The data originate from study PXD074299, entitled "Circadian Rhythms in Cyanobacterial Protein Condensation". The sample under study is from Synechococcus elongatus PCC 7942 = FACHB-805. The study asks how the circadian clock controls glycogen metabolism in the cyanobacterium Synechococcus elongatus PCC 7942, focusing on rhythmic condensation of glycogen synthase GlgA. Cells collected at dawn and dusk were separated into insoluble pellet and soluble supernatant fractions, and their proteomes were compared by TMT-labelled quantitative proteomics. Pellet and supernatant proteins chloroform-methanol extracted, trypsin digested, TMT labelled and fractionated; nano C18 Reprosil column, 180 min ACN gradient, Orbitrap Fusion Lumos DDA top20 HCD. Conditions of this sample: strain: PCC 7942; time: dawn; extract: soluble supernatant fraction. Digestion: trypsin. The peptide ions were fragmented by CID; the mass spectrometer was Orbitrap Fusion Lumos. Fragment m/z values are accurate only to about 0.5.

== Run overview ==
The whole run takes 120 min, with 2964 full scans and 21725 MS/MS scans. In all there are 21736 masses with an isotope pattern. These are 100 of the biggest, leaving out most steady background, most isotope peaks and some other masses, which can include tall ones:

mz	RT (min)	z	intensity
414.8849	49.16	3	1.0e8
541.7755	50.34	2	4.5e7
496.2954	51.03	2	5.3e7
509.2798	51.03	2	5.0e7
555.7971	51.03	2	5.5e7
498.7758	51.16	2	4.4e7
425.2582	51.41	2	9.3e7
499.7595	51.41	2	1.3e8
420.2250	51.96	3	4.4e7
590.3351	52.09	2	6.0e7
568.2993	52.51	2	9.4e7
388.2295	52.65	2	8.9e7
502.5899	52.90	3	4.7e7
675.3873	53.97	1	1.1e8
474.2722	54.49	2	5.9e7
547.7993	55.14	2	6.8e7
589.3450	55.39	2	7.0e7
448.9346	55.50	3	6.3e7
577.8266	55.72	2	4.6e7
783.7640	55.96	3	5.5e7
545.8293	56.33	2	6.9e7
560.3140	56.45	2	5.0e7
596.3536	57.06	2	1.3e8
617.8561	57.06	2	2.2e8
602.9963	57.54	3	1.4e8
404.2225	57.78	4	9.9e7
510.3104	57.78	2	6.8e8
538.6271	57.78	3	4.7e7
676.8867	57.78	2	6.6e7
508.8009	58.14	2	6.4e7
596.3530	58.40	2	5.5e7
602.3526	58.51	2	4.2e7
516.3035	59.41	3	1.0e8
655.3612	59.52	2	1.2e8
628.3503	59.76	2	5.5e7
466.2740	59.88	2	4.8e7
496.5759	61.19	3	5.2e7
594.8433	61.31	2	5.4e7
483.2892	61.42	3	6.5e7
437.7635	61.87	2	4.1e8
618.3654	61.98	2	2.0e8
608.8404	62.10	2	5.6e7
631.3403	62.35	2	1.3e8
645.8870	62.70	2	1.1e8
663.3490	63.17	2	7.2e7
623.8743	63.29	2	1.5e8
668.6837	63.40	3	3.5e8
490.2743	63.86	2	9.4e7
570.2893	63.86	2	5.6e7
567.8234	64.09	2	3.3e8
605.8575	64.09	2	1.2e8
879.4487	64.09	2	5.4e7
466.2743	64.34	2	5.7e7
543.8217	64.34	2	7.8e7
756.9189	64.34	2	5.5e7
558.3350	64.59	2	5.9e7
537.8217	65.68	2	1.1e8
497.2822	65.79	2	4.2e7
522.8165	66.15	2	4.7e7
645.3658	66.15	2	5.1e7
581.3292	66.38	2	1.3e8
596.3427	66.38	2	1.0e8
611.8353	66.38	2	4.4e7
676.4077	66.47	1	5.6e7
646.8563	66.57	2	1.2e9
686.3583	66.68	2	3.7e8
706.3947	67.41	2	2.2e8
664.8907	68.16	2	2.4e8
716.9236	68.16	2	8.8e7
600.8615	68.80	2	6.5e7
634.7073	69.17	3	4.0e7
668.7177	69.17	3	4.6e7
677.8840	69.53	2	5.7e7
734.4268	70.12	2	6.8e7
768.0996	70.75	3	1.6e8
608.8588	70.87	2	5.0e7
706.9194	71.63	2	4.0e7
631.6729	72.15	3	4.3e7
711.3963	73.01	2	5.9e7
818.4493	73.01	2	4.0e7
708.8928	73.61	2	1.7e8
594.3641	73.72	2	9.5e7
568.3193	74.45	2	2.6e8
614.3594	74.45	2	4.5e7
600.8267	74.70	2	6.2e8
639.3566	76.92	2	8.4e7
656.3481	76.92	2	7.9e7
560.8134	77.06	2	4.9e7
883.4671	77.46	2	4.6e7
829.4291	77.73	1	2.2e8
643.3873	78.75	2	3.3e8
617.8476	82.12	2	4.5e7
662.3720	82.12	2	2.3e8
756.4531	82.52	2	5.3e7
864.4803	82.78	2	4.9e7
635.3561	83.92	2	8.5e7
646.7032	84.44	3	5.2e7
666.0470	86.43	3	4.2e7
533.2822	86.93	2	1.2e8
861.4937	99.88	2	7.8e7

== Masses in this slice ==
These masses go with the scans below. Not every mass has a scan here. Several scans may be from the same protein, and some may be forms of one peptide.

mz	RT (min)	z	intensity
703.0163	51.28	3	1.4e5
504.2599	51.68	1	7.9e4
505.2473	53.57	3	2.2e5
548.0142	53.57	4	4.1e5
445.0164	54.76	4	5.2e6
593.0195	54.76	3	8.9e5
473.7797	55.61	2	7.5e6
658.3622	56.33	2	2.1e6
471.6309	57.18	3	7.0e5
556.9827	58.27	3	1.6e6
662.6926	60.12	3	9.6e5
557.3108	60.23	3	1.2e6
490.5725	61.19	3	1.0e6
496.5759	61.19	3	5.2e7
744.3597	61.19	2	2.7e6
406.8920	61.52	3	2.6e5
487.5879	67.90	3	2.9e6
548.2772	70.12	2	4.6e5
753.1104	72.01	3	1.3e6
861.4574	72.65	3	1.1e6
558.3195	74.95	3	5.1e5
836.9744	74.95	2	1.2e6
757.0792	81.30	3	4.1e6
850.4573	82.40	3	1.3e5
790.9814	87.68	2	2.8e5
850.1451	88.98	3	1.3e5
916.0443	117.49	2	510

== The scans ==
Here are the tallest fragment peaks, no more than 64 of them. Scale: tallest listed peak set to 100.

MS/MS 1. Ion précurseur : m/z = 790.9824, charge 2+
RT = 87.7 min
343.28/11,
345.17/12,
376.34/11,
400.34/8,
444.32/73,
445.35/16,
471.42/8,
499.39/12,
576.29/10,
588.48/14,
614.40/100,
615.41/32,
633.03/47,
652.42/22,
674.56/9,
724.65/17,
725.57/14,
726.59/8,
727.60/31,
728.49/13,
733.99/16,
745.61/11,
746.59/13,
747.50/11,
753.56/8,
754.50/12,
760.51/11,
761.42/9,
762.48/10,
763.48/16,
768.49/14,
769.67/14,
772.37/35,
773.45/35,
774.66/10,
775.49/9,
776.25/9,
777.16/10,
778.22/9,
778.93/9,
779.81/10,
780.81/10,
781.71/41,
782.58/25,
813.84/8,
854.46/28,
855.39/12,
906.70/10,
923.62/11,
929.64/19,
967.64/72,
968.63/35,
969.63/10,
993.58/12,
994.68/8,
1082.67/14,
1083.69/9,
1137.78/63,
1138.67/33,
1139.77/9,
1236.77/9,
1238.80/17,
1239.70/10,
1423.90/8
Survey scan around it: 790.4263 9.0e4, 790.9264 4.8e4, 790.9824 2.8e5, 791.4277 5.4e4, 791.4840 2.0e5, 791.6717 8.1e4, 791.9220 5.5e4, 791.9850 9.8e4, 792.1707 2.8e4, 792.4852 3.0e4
Possible identities:
1. (+229.16)-LGVDLPVVDLGVR [99%]
From: Thioesterase domain-containing protein (Synpcc7942_0701, Q31QD6)
Assigned peaks:
* 343.28 = b1
* 400.34 = b2
* 444.32 = y4
* 445.35 = y4 isotope
* 471.42 = a3
* 499.39 = b3
* 614.40 = b4
* 615.41 = b4 isotope
* 727.60 = b5
* 728.49 = b5 isotope
* 781.71 = precursor-H2O++
* 854.46 = y8
* 855.39 = y8 isotope
* 923.62 = b7
* 967.64 = y9
* 968.63 = y9 isotope
* 1082.67 = y10
* 1083.69 = y10 isotope
* 1137.78 = b9
* 1138.67 = b9 isotope
* 1238.80 = y12
* 1239.70 = y12 isotope

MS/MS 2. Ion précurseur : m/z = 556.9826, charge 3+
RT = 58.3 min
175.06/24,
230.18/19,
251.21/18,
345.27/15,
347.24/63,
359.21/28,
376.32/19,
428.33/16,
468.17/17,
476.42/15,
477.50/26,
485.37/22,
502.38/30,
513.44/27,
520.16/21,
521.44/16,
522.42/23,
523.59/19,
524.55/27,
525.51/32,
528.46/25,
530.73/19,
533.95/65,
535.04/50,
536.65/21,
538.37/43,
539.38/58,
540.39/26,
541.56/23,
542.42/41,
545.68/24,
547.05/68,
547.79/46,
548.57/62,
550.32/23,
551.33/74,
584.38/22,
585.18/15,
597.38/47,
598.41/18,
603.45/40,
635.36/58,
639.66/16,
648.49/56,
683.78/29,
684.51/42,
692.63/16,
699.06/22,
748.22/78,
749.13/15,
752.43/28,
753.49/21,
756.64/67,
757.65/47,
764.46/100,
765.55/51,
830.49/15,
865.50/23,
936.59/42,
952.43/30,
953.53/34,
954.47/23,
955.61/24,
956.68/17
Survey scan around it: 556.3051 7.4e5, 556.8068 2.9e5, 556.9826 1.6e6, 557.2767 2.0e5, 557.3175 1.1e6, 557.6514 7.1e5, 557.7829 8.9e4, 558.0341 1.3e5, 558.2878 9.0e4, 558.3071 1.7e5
Possible identities:
1. (+229.16)-DRLPQNLTQAQR [99%]
From: 6-phosphogluconate dehydrogenase, decarboxylating (gnd, P21577)
Assigned peaks:
* 175.06 = y1
* 251.21 = b2++
* 345.27 = b1
* 477.50 = b6++
* 485.37 = y4-NH3
* 502.38 = y4
* 528.46 = y9++
* 533.95 = b7++
* 551.33 = precursor-H2O+++
* 584.38 = b8++
* 603.45 = y5
* 639.66 = b9-H2O++
* 648.49 = b9++
* 748.22 = b11++
* 830.49 = y7
* 953.53 = b6
* 954.47 = b6 isotope

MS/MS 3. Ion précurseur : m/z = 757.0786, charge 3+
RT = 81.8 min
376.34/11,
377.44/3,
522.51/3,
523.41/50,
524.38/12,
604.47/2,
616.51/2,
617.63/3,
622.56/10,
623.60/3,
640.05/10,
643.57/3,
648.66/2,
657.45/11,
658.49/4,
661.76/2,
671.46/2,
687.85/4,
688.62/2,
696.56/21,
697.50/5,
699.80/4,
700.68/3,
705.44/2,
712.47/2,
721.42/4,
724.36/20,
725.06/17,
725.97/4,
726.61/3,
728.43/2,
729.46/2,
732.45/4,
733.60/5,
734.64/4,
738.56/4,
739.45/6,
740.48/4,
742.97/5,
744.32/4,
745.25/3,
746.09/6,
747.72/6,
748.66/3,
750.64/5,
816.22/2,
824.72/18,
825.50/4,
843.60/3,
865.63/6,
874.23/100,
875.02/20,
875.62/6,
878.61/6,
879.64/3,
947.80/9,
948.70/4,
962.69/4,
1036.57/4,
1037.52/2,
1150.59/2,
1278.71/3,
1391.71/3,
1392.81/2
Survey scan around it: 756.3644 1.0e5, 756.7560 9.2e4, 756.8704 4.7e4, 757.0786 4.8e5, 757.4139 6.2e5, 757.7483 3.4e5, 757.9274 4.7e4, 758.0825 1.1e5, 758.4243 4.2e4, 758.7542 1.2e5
Possible identities:
1. (+229.16)-DASLQEYNQLQQVFK(+229.16) [99%]
From: PipX (Synpcc7942_2061, Q7X386)
Assigned peaks:
* 376.34 = y1
* 377.44 = y1 isotope
* 523.41 = y2
* 524.38 = y2 isotope
* 604.47 = y3-H2O
* 616.51 = b4
* 617.63 = y8++
* 622.56 = y3
* 623.60 = y3 isotope
* 640.05 = b9++
* 696.56 = b10++
* 750.64 = y4
* 824.72 = b12++
* 874.23 = b13++
* 878.61 = y5
* 879.64 = y5 isotope
* 947.80 = b14++
* 1036.57 = b7
* 1037.52 = b7 isotope
* 1150.59 = b8
* 1278.71 = b9
* 1391.71 = b10
* 1392.81 = b10 isotope

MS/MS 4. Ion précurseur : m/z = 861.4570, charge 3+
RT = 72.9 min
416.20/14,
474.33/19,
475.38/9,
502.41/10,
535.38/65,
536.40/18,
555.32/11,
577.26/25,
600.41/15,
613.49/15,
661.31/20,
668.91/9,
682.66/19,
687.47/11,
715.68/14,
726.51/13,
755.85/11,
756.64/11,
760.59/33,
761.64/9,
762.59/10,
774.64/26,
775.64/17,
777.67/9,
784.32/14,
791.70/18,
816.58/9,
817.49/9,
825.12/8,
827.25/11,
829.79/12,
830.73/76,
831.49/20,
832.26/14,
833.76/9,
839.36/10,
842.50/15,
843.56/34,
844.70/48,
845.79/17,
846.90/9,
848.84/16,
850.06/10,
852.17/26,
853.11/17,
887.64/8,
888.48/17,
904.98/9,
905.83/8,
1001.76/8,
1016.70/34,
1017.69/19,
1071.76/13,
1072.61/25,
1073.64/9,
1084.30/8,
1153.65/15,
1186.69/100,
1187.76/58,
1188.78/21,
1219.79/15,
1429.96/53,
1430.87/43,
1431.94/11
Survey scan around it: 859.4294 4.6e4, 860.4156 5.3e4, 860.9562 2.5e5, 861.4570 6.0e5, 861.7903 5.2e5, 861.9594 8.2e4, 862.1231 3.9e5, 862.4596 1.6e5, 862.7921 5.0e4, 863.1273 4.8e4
Possible identities:
1. (+229.16)-ADSSAVQQHPLFANLSAEQLAR [99%]
From: Cyclic nucleotide-binding domain (cNMP-BD) protein (Synpcc7942_1243, Q31NU6)
Assigned peaks:
* 416.20 = b2
* 661.31 = b5
* 682.66 = b11++
* 687.47 = y6
* 715.68 = y13++
* 760.59 = b6
* 761.64 = b6 isotope
* 774.64 = y7
* 775.64 = y7 isotope
* 784.32 = y14++
* 791.70 = b13++
* 887.64 = y8
* 888.48 = b7
* 904.98 = b15++
* 1001.76 = y9
* 1016.70 = b8
* 1017.69 = b8 isotope
* 1072.61 = y10
* 1073.64 = y10 isotope
* 1084.30 = y20++
* 1153.65 = b9
* 1219.79 = y11
* 1429.96 = y13
* 1430.87 = y13 isotope

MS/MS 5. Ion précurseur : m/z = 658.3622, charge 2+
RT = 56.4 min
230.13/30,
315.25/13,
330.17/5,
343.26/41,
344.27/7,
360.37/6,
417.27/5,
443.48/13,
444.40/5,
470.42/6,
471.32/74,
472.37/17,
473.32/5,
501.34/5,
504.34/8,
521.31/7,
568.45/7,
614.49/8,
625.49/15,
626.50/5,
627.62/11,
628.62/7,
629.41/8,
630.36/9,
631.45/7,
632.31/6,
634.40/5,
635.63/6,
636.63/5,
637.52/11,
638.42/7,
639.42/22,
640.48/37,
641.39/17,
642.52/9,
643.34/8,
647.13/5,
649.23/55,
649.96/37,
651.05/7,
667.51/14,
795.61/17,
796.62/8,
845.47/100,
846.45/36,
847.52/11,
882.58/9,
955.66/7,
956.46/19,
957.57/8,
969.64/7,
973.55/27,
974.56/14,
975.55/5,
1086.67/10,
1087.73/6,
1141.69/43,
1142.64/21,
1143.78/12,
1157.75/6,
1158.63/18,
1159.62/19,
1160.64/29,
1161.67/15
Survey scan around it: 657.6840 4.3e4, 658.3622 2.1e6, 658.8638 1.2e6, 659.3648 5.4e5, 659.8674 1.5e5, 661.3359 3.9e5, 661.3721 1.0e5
Possible identities:
1. (+229.16)-LQPVQSSGDR [99%]
From: Coenzyme F420 hydrogenase (Synpcc7942_1359, Q31NI0)
Assigned peaks:
* 315.25 = a1
* 330.17 = y3-NH3
* 343.26 = b1
* 417.27 = y4-NH3
* 443.48 = a2
* 471.32 = b2
* 472.37 = b2 isotope
* 504.34 = y5-NH3
* 521.31 = y5
* 568.45 = b3
* 639.42 = a4
* 667.51 = b4
* 795.61 = b5
* 796.62 = b5 isotope
* 845.47 = y8
* 846.45 = y8 isotope
* 882.58 = b6
* 955.66 = y9-H2O
* 956.46 = y9-NH3
* 957.57 = y9-NH3 isotope
* 969.64 = b7
* 973.55 = y9
* 974.56 = y9 isotope
* 1141.69 = b9
* 1142.64 = b9 isotope

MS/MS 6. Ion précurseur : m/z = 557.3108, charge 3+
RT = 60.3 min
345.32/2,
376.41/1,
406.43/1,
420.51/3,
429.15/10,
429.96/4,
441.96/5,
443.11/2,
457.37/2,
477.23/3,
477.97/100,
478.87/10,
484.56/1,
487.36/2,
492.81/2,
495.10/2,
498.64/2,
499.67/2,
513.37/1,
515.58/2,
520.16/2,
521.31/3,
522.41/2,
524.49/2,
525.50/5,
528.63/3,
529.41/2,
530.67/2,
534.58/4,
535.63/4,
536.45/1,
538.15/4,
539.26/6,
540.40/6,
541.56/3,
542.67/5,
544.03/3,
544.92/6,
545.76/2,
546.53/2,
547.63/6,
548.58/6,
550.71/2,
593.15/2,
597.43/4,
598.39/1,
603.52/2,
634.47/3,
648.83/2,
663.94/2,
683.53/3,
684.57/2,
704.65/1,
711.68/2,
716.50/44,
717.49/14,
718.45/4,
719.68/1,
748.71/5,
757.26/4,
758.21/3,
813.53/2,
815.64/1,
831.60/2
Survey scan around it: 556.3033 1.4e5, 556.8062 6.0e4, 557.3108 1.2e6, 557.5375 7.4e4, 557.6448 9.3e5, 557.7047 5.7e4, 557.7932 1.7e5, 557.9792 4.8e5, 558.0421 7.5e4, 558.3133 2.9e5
Possible identities:
1. (+229.16)-DRLPQN(+0.98)LTQAQR [90%]
From: 6-phosphogluconate dehydrogenase, decarboxylating (gnd, P21577)
Assigned peaks:
* 345.32 = b1
* 477.97 = b6++
* 716.50 = y6
* 717.49 = y6 isotope

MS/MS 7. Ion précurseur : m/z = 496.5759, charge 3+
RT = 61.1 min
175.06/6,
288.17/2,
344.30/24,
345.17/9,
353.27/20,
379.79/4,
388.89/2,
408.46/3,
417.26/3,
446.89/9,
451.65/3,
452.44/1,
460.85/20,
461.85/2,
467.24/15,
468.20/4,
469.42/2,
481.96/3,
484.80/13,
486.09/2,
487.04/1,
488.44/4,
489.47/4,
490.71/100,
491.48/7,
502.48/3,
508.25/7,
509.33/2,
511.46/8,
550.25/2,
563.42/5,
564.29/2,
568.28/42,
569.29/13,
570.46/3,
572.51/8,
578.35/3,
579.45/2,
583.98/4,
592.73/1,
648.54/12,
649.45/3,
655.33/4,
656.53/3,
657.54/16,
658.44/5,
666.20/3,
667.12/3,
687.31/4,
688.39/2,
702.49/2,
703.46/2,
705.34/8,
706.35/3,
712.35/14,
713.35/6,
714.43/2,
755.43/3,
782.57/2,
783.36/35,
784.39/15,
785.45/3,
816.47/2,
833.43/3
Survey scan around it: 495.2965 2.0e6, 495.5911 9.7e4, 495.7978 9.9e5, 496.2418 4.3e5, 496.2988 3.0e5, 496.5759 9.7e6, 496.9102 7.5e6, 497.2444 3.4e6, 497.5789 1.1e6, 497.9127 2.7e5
Possible identities:
1. (+229.16)-DYFGAHTYER [99%]
From: 6-phosphogluconate dehydrogenase, decarboxylating (gnd, P21577)
Assigned peaks:
* 175.06 = y1
* 344.30 = y5-H2O++
* 353.27 = y5++
* 417.26 = y7++
* 460.85 = b6++
* 467.24 = y3
* 468.20 = y3 isotope
* 508.25 = b2
* 509.33 = b2 isotope
* 568.28 = y4
* 569.29 = y4 isotope
* 572.51 = y9++
* 648.54 = b9-H2O++
* 655.33 = b3
* 657.54 = b9++
* 687.31 = y5-H2O
* 688.39 = y5-H2O isotope
* 705.34 = y5
* 706.35 = y5 isotope
* 712.35 = b4
* 713.35 = b4 isotope
* 783.36 = b5
* 784.39 = b5 isotope
* 833.43 = y7

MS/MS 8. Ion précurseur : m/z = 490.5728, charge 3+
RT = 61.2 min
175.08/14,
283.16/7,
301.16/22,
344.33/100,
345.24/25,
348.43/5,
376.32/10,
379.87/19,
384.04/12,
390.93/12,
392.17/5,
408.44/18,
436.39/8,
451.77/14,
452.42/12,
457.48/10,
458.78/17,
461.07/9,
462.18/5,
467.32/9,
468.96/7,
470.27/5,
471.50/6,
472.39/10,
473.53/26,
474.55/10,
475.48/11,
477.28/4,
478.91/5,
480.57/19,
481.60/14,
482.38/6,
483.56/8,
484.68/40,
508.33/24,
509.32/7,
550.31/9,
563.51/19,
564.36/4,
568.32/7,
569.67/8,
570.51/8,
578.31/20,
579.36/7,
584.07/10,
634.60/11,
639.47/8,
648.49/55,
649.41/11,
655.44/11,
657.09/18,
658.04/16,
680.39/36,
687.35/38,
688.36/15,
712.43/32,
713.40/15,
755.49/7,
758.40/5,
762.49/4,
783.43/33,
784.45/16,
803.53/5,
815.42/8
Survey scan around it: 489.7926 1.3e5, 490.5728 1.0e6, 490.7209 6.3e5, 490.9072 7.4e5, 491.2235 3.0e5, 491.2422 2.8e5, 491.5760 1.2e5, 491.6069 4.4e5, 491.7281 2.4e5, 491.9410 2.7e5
Against scan 7, the neutral mass is about 18.01 Da lighter. The peaks in common include scan 7's b2, b3, b4, b5, b6++, y1 and y3. Shifted by that mass, divided by the ion's charge: that scan's b9++ to 648.49, y4 to 550.31, y5 to 687.35, y5++ to 344.33, y7 to 815.42.
Possible identities:
1. (+229.16)-DYFGAHT(-18.01)YER [65%]
2. (+229.16)-DYFGAHTYE(-18.01)R [5%]
These differ only in where the modification sits.
From: 6-phosphogluconate dehydrogenase, decarboxylating (gnd, P21577), if the peptide is right
Assigned peaks, assuming the first:
* 175.08 = y1
* 344.33 = y5++
* 379.87 = y6++
* 408.44 = y7++
* 451.77 = b6-H2O++
* 461.07 = b6++
* 467.32 = y3
* 484.68 = precursor-H2O+++
* 508.33 = b2
* 509.32 = b2 isotope
* 550.31 = y4
* 563.51 = y9++
* 584.07 = b8++
* 639.47 = b9-H2O++
* 648.49 = b9++
* 655.44 = b3
* 687.35 = y5
* 688.36 = y5 isotope
* 712.43 = b4
* 713.40 = b4 isotope
* 758.40 = y6
* 783.43 = b5
* 784.45 = b5 isotope
* 815.42 = y7

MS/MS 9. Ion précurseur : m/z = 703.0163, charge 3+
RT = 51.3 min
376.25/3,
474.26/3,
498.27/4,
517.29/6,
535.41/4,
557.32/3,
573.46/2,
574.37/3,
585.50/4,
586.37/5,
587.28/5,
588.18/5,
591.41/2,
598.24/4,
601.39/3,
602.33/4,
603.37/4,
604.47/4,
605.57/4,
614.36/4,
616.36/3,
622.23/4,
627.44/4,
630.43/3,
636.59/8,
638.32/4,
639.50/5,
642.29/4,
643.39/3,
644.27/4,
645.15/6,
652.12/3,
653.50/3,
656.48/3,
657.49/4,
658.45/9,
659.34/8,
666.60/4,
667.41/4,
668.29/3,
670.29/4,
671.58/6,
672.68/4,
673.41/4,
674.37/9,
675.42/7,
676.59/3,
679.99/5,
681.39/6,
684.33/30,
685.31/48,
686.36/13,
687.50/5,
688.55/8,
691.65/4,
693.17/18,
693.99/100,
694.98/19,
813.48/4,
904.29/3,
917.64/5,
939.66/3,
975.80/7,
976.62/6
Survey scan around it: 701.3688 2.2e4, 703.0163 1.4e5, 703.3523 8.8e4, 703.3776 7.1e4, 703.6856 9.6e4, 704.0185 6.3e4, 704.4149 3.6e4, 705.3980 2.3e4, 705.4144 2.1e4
Possible identities:
1. (+229.16)-AGTRPQTC(+57.02)TTC(+57.02)GGAGQVR [90%]
From: Chaperone protein DnaJ (dnaJ, Q5N0G1)
Assigned peaks:
* 644.27 = y7
* 684.33 = a5

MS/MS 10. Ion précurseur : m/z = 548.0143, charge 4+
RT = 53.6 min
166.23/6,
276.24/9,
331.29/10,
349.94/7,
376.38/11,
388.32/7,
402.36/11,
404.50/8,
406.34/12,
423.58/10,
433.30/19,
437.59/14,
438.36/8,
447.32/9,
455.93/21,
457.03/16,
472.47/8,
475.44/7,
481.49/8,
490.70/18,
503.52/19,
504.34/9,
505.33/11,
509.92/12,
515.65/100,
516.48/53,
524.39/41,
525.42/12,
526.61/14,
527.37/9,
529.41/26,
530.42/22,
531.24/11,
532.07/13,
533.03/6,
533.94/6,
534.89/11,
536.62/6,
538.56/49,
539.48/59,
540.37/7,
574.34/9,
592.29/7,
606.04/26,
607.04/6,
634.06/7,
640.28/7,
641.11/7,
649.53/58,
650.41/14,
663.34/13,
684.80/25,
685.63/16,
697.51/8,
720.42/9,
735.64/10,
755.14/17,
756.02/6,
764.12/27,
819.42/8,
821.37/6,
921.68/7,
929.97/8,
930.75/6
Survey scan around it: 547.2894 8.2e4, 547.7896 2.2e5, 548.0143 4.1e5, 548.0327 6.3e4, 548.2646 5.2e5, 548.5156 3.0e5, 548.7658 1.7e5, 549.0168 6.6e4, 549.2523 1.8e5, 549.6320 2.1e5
Possible identities:
1. (+229.16)-C(+57.02)DSAGTASYHVGNPPDRR [99%]
From: protein-tyrosine-phosphatase (sek0007, Q8GMS9)
Assigned peaks:
* 166.23 = y2++
* 331.29 = y2
* 349.94 = y9+++
* 404.50 = y10+++
* 406.34 = y7++
* 455.93 = y8++
* 505.33 = b2
* 509.92 = y14+++
* 524.39 = y9++
* 574.34 = b3-H2O
* 592.29 = b3
* 606.04 = y10++
* 649.53 = y11++
* 663.34 = b4
* 684.80 = y12++
* 720.42 = b5
* 735.64 = y13++
* 764.12 = y14++
* 821.37 = b6
* 929.97 = b16++

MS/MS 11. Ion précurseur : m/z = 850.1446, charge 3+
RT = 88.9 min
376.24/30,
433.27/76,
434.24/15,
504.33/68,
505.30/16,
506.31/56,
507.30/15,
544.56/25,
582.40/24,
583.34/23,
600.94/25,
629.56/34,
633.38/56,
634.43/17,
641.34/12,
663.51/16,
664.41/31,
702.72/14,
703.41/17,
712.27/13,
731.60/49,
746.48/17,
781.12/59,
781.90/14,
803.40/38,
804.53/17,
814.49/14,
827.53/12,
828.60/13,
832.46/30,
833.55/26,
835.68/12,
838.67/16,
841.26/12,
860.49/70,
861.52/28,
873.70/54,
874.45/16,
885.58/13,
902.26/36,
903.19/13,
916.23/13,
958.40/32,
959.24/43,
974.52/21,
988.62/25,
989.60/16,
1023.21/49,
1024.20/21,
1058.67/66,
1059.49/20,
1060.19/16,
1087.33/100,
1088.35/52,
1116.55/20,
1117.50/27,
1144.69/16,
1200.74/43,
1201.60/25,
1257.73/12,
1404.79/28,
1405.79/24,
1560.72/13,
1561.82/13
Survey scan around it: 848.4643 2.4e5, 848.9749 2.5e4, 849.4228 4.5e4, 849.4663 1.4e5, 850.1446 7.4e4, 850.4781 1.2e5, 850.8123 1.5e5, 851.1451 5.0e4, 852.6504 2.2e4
Possible identities:
1. (+229.16)-YLPNGAGAILGFGVQGGLEAGK(+229.16) isolated at M+1 [90%]
From: O-acetylhomoserine/O-acetylserine sulfhydrylase (Synpcc7942_0370, Q31RB7)
Assigned peaks:
* 376.24 = y1
* 433.27 = y2
* 434.24 = y2 isotope
* 504.33 = y3
* 505.30 = y3 isotope
* 506.31 = b2
* 507.30 = b2 isotope
* 544.56 = y9++
* 633.38 = y4
* 634.43 = y4 isotope
* 702.72 = b12++
* 731.60 = y13++
* 746.48 = y5
* 803.40 = y6
* 804.53 = y6 isotope
* 814.49 = y15-H2O++
* 827.53 = b6-H2O
* 835.68 = b15-H2O++
* 860.49 = y7
* 861.52 = y7 isotope
* 916.23 = y18++
* 958.40 = b18++
* 988.62 = y8
* 989.60 = y8 isotope
* 1144.69 = y10

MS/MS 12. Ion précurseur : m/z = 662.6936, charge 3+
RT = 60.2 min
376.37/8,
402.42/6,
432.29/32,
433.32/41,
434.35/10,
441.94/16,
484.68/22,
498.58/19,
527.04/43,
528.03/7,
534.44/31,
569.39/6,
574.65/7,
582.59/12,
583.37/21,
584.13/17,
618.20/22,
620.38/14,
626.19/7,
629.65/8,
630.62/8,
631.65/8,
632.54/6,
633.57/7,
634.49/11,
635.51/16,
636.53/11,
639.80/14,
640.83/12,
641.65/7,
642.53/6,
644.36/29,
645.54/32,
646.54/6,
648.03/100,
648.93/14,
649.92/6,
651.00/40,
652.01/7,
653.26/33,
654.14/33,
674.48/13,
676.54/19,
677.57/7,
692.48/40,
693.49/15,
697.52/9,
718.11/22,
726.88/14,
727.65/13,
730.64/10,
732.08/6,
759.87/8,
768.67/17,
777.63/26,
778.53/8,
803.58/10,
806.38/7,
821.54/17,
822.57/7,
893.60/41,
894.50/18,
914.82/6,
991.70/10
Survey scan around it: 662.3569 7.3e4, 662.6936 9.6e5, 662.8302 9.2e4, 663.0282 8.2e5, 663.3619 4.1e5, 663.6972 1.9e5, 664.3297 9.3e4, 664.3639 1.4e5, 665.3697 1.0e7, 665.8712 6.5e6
Possible identities:
1. (+229.16)-GDHSAQGLGLEGTTGK(+229.16) [99%]
From: Probable nicotinate-nucleotide pyrophosphorylase [carboxylating] (Synpcc7942_0951, Q31PN8)
Assigned peaks:
* 376.37 = y1
* 433.32 = y2
* 434.35 = y2 isotope
* 441.94 = b7++
* 498.58 = b8++
* 527.04 = b9++
* 534.44 = y3
* 583.37 = b10++
* 635.51 = y4
* 645.54 = y11++
* 648.03 = b11++
* 674.48 = y5-H2O
* 676.54 = b12++
* 692.48 = y5
* 693.49 = y5 isotope
* 697.52 = b5
* 718.11 = b13-H2O++
* 726.88 = b13++
* 768.67 = b14-H2O++
* 777.63 = b14++
* 821.54 = y6
* 822.57 = y6 isotope
* 991.70 = y8

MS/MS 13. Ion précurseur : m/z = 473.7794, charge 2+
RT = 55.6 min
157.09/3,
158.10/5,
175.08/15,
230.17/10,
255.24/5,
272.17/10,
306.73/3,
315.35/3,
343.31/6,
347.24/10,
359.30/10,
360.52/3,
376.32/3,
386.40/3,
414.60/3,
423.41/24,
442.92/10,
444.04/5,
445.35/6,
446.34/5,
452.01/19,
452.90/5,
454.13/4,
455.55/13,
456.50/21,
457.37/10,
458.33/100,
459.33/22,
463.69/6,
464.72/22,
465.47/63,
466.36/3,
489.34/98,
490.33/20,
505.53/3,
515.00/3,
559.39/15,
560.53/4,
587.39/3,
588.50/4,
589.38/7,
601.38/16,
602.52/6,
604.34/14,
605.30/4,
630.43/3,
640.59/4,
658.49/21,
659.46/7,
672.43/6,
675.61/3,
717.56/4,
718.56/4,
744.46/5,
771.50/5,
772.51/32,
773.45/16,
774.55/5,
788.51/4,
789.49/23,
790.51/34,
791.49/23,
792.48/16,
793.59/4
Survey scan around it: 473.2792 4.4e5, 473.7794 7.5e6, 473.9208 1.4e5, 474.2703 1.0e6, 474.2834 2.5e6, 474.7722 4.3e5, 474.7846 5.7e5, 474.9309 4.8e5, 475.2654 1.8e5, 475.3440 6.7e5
Possible identities:
1. (+229.16)-DSGAIVR [65%]
From: protein-tyrosine-phosphatase (sek0007, Q8GMS9), if the peptide is right
Assigned peaks:
* 157.09 = y1-H2O
* 158.10 = y1-NH3
* 175.08 = y1
* 458.33 = y4
* 459.33 = y4 isotope
* 464.72 = precursor-H2O++
* 489.34 = b3
* 490.33 = b3 isotope
* 772.51 = b6
* 773.45 = b6 isotope

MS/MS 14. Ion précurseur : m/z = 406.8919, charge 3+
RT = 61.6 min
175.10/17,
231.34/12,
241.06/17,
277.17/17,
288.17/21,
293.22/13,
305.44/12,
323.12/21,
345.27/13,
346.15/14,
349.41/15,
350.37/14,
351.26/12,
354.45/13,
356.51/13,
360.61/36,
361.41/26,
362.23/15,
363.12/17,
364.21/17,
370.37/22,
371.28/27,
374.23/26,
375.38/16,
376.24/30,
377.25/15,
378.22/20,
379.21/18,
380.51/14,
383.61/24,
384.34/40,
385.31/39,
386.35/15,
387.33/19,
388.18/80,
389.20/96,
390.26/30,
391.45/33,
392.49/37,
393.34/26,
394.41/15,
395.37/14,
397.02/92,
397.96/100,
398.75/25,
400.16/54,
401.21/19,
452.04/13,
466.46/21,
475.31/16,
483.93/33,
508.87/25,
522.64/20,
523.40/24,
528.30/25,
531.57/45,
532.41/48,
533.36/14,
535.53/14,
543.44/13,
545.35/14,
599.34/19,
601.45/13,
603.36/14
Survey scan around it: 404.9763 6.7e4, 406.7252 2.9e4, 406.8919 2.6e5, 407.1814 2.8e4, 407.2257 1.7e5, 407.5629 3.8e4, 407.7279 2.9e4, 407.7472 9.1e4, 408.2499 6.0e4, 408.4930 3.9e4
Possible identities: unknown

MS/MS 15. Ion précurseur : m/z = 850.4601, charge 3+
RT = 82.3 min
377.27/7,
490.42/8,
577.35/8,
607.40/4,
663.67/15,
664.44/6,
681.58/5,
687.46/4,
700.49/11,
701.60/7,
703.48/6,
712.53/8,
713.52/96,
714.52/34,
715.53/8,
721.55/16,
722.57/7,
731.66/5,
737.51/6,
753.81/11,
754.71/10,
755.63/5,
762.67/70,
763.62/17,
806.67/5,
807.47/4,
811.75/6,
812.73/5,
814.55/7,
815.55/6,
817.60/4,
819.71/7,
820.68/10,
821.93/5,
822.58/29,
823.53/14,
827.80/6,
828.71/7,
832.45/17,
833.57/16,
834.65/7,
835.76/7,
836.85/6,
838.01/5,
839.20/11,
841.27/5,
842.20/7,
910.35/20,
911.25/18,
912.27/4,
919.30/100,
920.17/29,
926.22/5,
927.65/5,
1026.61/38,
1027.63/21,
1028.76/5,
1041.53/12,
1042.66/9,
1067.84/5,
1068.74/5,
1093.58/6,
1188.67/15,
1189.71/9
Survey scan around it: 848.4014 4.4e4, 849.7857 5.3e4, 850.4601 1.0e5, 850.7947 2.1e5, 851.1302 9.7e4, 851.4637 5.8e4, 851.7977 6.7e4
Possible identities:
1. (+229.16)-AIALDPTDPTHFNNLGNLLQR [99%]
From: TPR repeat (Synpcc7942_0208, Q31RS9)
Assigned peaks:
* 663.67 = y11++
* 681.58 = b11++
* 700.49 = y6
* 713.52 = b5
* 714.52 = b5 isotope
* 762.67 = y13++
* 919.30 = y16++
* 927.65 = y8
* 1026.61 = b8
* 1027.63 = b8 isotope
* 1041.53 = y9
* 1042.66 = y9 isotope
* 1188.67 = y10
* 1189.71 = y10 isotope

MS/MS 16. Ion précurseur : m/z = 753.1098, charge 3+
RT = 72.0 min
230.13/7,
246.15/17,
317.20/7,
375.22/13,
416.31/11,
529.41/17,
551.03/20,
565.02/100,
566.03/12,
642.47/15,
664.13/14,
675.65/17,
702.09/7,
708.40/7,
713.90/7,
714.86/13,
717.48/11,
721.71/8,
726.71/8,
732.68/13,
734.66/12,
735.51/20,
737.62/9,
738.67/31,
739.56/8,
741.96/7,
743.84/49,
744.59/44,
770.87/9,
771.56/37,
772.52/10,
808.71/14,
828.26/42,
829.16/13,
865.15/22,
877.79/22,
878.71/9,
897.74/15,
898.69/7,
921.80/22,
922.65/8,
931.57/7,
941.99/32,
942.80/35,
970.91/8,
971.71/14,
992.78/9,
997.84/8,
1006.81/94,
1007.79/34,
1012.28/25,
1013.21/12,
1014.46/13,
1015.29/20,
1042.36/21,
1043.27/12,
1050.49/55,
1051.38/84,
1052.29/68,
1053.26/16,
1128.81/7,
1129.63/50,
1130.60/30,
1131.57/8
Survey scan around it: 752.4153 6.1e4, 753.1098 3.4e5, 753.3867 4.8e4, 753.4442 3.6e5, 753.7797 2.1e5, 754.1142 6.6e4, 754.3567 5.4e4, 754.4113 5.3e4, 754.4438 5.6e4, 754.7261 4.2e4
Possible identities:
1. (+229.16)-SVLLEK(+229.16)PTTLNVEEAR [99%]
From: Probable oxidoreductase (Synpcc7942_1665, Q31MM4)
Assigned peaks:
* 246.15 = y2
* 317.20 = b1
* 375.22 = y3
* 416.31 = b2
* 529.41 = b3
* 565.02 = b6++
* 642.47 = b4
* 664.13 = b8++
* 714.86 = b9++
* 717.48 = y6
* 743.84 = y11++
* 771.56 = b5
* 772.52 = b5 isotope
* 808.71 = y12++
* 828.26 = b11++
* 865.15 = y13++
* 877.79 = b12++
* 921.80 = y14++
* 931.57 = y8
* 941.99 = b13++
* 970.91 = y15++
* 997.84 = b14-H2O++
* 1006.81 = b14++
* 1042.36 = b15++
* 1128.81 = b6
* 1129.63 = y10
* 1130.60 = y10 isotope

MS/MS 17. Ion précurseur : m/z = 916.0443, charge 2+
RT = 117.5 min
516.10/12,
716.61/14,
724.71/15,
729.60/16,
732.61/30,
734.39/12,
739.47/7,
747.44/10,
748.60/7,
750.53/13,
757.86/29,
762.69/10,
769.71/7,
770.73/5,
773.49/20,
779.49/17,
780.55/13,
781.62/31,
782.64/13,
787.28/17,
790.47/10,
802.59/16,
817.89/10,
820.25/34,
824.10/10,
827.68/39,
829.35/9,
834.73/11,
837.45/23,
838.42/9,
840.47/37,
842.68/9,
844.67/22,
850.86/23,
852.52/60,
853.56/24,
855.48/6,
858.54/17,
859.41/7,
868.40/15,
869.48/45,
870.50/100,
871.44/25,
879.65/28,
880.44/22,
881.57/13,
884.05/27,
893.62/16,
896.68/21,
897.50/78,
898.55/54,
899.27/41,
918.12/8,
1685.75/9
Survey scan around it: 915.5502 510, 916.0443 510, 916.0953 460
Possible identities: no confident match

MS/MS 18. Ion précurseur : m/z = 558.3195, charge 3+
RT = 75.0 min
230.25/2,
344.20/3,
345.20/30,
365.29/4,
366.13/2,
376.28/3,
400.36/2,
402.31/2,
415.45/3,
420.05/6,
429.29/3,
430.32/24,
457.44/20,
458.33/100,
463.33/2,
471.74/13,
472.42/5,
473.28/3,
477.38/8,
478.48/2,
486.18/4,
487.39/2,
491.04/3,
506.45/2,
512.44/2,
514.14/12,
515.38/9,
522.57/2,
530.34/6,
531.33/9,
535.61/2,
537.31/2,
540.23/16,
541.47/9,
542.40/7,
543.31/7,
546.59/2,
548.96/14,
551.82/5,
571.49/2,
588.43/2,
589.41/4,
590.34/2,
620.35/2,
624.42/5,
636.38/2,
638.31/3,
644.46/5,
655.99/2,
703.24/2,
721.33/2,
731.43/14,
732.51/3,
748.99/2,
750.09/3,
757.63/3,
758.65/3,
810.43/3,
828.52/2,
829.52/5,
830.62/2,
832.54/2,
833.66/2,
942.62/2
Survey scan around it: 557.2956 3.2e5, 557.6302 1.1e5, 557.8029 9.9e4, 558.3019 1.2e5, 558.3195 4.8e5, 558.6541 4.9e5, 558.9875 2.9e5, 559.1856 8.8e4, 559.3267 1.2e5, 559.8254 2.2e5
Possible identities:
1. (+229.16)-IEVSGNISLENIR [99%]
From: Probable nicotinate-nucleotide pyrophosphorylase [carboxylating] (Synpcc7942_0951, Q31PN8)
Assigned peaks:
* 402.31 = y3
* 415.45 = b6++
* 471.74 = b7++
* 472.42 = b2
* 531.33 = y4
* 551.82 = y10++
* 644.46 = y5
* 731.43 = y6
* 732.51 = y6 isotope
* 750.09 = b12++
* 829.52 = b6
* 830.62 = b6 isotope
* 942.62 = b7

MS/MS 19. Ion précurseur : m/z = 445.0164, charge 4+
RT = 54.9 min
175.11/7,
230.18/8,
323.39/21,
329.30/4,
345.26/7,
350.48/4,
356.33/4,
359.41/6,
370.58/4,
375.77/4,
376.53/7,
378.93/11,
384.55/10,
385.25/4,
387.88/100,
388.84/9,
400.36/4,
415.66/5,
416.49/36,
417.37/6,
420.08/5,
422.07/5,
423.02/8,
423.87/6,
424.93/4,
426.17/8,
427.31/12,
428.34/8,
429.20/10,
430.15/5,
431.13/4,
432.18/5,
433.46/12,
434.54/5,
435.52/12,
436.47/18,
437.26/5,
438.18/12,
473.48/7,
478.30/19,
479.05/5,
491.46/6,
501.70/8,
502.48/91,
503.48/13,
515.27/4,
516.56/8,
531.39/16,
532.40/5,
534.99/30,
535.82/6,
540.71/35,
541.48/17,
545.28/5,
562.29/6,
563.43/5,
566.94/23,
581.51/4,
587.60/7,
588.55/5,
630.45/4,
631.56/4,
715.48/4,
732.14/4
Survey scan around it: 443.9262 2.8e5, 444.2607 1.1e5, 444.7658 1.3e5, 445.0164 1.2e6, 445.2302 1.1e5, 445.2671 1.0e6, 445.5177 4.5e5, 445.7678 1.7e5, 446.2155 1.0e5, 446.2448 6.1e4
Possible identities:
1. (+229.16)-DADK(+229.16)DEIK(+229.16)R [99%]
From: Chaperone protein DnaJ (dnaJ, Q5N0G1)
Assigned peaks:
* 175.11 = y1
* 323.39 = y3++
* 345.26 = b1
* 378.93 = y4-H2O++
* 387.88 = y4++
* 416.49 = y6+++
* 478.30 = y8+++
* 502.48 = b5++
* 531.39 = b3
* 566.94 = b6++

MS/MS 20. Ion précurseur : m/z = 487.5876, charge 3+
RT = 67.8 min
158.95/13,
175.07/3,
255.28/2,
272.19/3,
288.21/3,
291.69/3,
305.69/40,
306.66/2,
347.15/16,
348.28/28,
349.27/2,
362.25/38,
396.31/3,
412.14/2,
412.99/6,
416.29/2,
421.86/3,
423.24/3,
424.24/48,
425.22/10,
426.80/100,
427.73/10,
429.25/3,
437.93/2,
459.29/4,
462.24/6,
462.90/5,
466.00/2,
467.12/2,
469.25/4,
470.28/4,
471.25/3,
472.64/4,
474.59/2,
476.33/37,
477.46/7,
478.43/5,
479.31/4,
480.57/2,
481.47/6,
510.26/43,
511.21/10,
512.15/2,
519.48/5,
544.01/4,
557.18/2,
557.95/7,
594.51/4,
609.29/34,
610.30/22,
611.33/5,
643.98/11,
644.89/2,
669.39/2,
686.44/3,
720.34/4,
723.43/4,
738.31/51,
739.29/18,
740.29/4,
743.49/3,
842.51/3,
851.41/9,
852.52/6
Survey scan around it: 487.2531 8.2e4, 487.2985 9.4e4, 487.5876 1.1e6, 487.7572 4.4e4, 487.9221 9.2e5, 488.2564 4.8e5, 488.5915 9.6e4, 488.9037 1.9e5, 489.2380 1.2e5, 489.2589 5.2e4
Possible identities:
1. (+229.16)-GHWLEVYGDR [99%]
From: Probable oxidoreductase (Synpcc7942_1665, Q31MM4)
Assigned peaks:
* 158.95 = immonium W
* 175.07 = y1
* 272.19 = y2-H2O
* 347.15 = y3
* 362.25 = b4++
* 396.31 = a2
* 424.24 = b2
* 425.22 = b2 isotope
* 476.33 = b6++
* 510.26 = y4
* 511.21 = y4 isotope
* 557.95 = b7++
* 609.29 = y5
* 643.98 = b9++
* 720.34 = y6-H2O
* 723.43 = b4
* 738.31 = y6
* 739.29 = y6 isotope
* 851.41 = y7

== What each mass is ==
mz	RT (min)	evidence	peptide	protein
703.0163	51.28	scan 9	(+229.16)-AGTRPQTC(+57.02)TTC(+57.02)GGAGQVR	dnaJ
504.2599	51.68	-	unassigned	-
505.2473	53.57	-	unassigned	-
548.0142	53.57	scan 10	(+229.16)-C(+57.02)DSAGTASYHVGNPPDRR	protein-tyrosine-phosphatase (Q8GMS9)
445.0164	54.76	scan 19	(+229.16)-DADK(+229.16)DEIK(+229.16)R	dnaJ
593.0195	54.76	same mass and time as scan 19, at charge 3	(+229.16)-DADK(+229.16)DEIK(+229.16)R	dnaJ
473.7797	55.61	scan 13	(+229.16)-DSGAIVR (uncertain)	protein-tyrosine-phosphatase (Q8GMS9), if the peptide is right
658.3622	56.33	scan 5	(+229.16)-LQPVQSSGDR	Coenzyme F420 hydrogenase (Q31NI0)
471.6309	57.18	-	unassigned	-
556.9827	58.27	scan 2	(+229.16)-DRLPQNLTQAQR	gnd
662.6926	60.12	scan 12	(+229.16)-GDHSAQGLGLEGTTGK(+229.16)	Probable nicotinate-nucleotide pyrophosphorylase [carboxylating] (Q31PN8)
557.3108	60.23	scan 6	(+229.16)-DRLPQN(+0.98)LTQAQR	gnd
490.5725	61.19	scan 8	(+229.16)-DYFGAHT(-18.01)YER (uncertain)	gnd, if the peptide is right
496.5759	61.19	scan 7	(+229.16)-DYFGAHTYER	gnd
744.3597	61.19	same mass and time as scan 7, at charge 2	(+229.16)-DYFGAHTYER	gnd
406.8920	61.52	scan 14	unassigned	-
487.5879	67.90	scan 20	(+229.16)-GHWLEVYGDR	Probable oxidoreductase (Q31MM4)
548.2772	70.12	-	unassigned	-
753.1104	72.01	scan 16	(+229.16)-SVLLEK(+229.16)PTTLNVEEAR	Probable oxidoreductase (Q31MM4)
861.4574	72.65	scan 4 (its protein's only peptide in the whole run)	(+229.16)-ADSSAVQQHPLFANLSAEQLAR	Cyclic nucleotide-binding domain (cNMP-BD) protein (Q31NU6) (rests on one peptide)
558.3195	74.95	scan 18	(+229.16)-IEVSGNISLENIR	Probable nicotinate-nucleotide pyrophosphorylase [carboxylating] (Q31PN8)
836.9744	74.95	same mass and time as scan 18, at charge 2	(+229.16)-IEVSGNISLENIR	Probable nicotinate-nucleotide pyrophosphorylase [carboxylating] (Q31PN8)
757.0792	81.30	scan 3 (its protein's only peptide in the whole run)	(+229.16)-DASLQEYNQLQQVFK(+229.16)	PipX (Q7X386) (rests on one peptide)
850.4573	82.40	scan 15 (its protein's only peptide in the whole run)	(+229.16)-AIALDPTDPTHFNNLGNLLQR	TPR repeat (Q31RS9) (rests on one peptide)
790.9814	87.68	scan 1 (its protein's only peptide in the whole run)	(+229.16)-LGVDLPVVDLGVR	Thioesterase domain-containing protein (Q31QD6) (rests on one peptide)
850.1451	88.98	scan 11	(+229.16)-YLPNGAGAILGFGVQGGLEAGK(+229.16) isolated at M+1	O-acetylhomoserine/O-acetylserine sulfhydrylase (Q31RB7)
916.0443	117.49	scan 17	unassigned	-

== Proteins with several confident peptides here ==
- Scans 2, 6 and 7: 2 peptides of 6-phosphogluconate dehydrogenase, decarboxylating (gnd, P21577). These scans cover residues 438-459 of its 471 residues. Scan 8 may belong here too.
- Scans 9 and 19: 2 peptides of Chaperone protein DnaJ (dnaJ, Q5N0G1). These scans cover residues 14-22 and 158-175 of its 376 residues.
- Scans 12 and 18: 2 peptides of Probable nicotinate-nucleotide pyrophosphorylase [carboxylating] (Synpcc7942_0951, Q31PN8). These scans cover residues 23-38 and 241-253 of its 282 residues.
- Scans 16 and 20: 2 peptides of Probable oxidoreductase (Synpcc7942_1665, Q31MM4). These scans cover residues 97-112 and 258-267 of its 371 residues.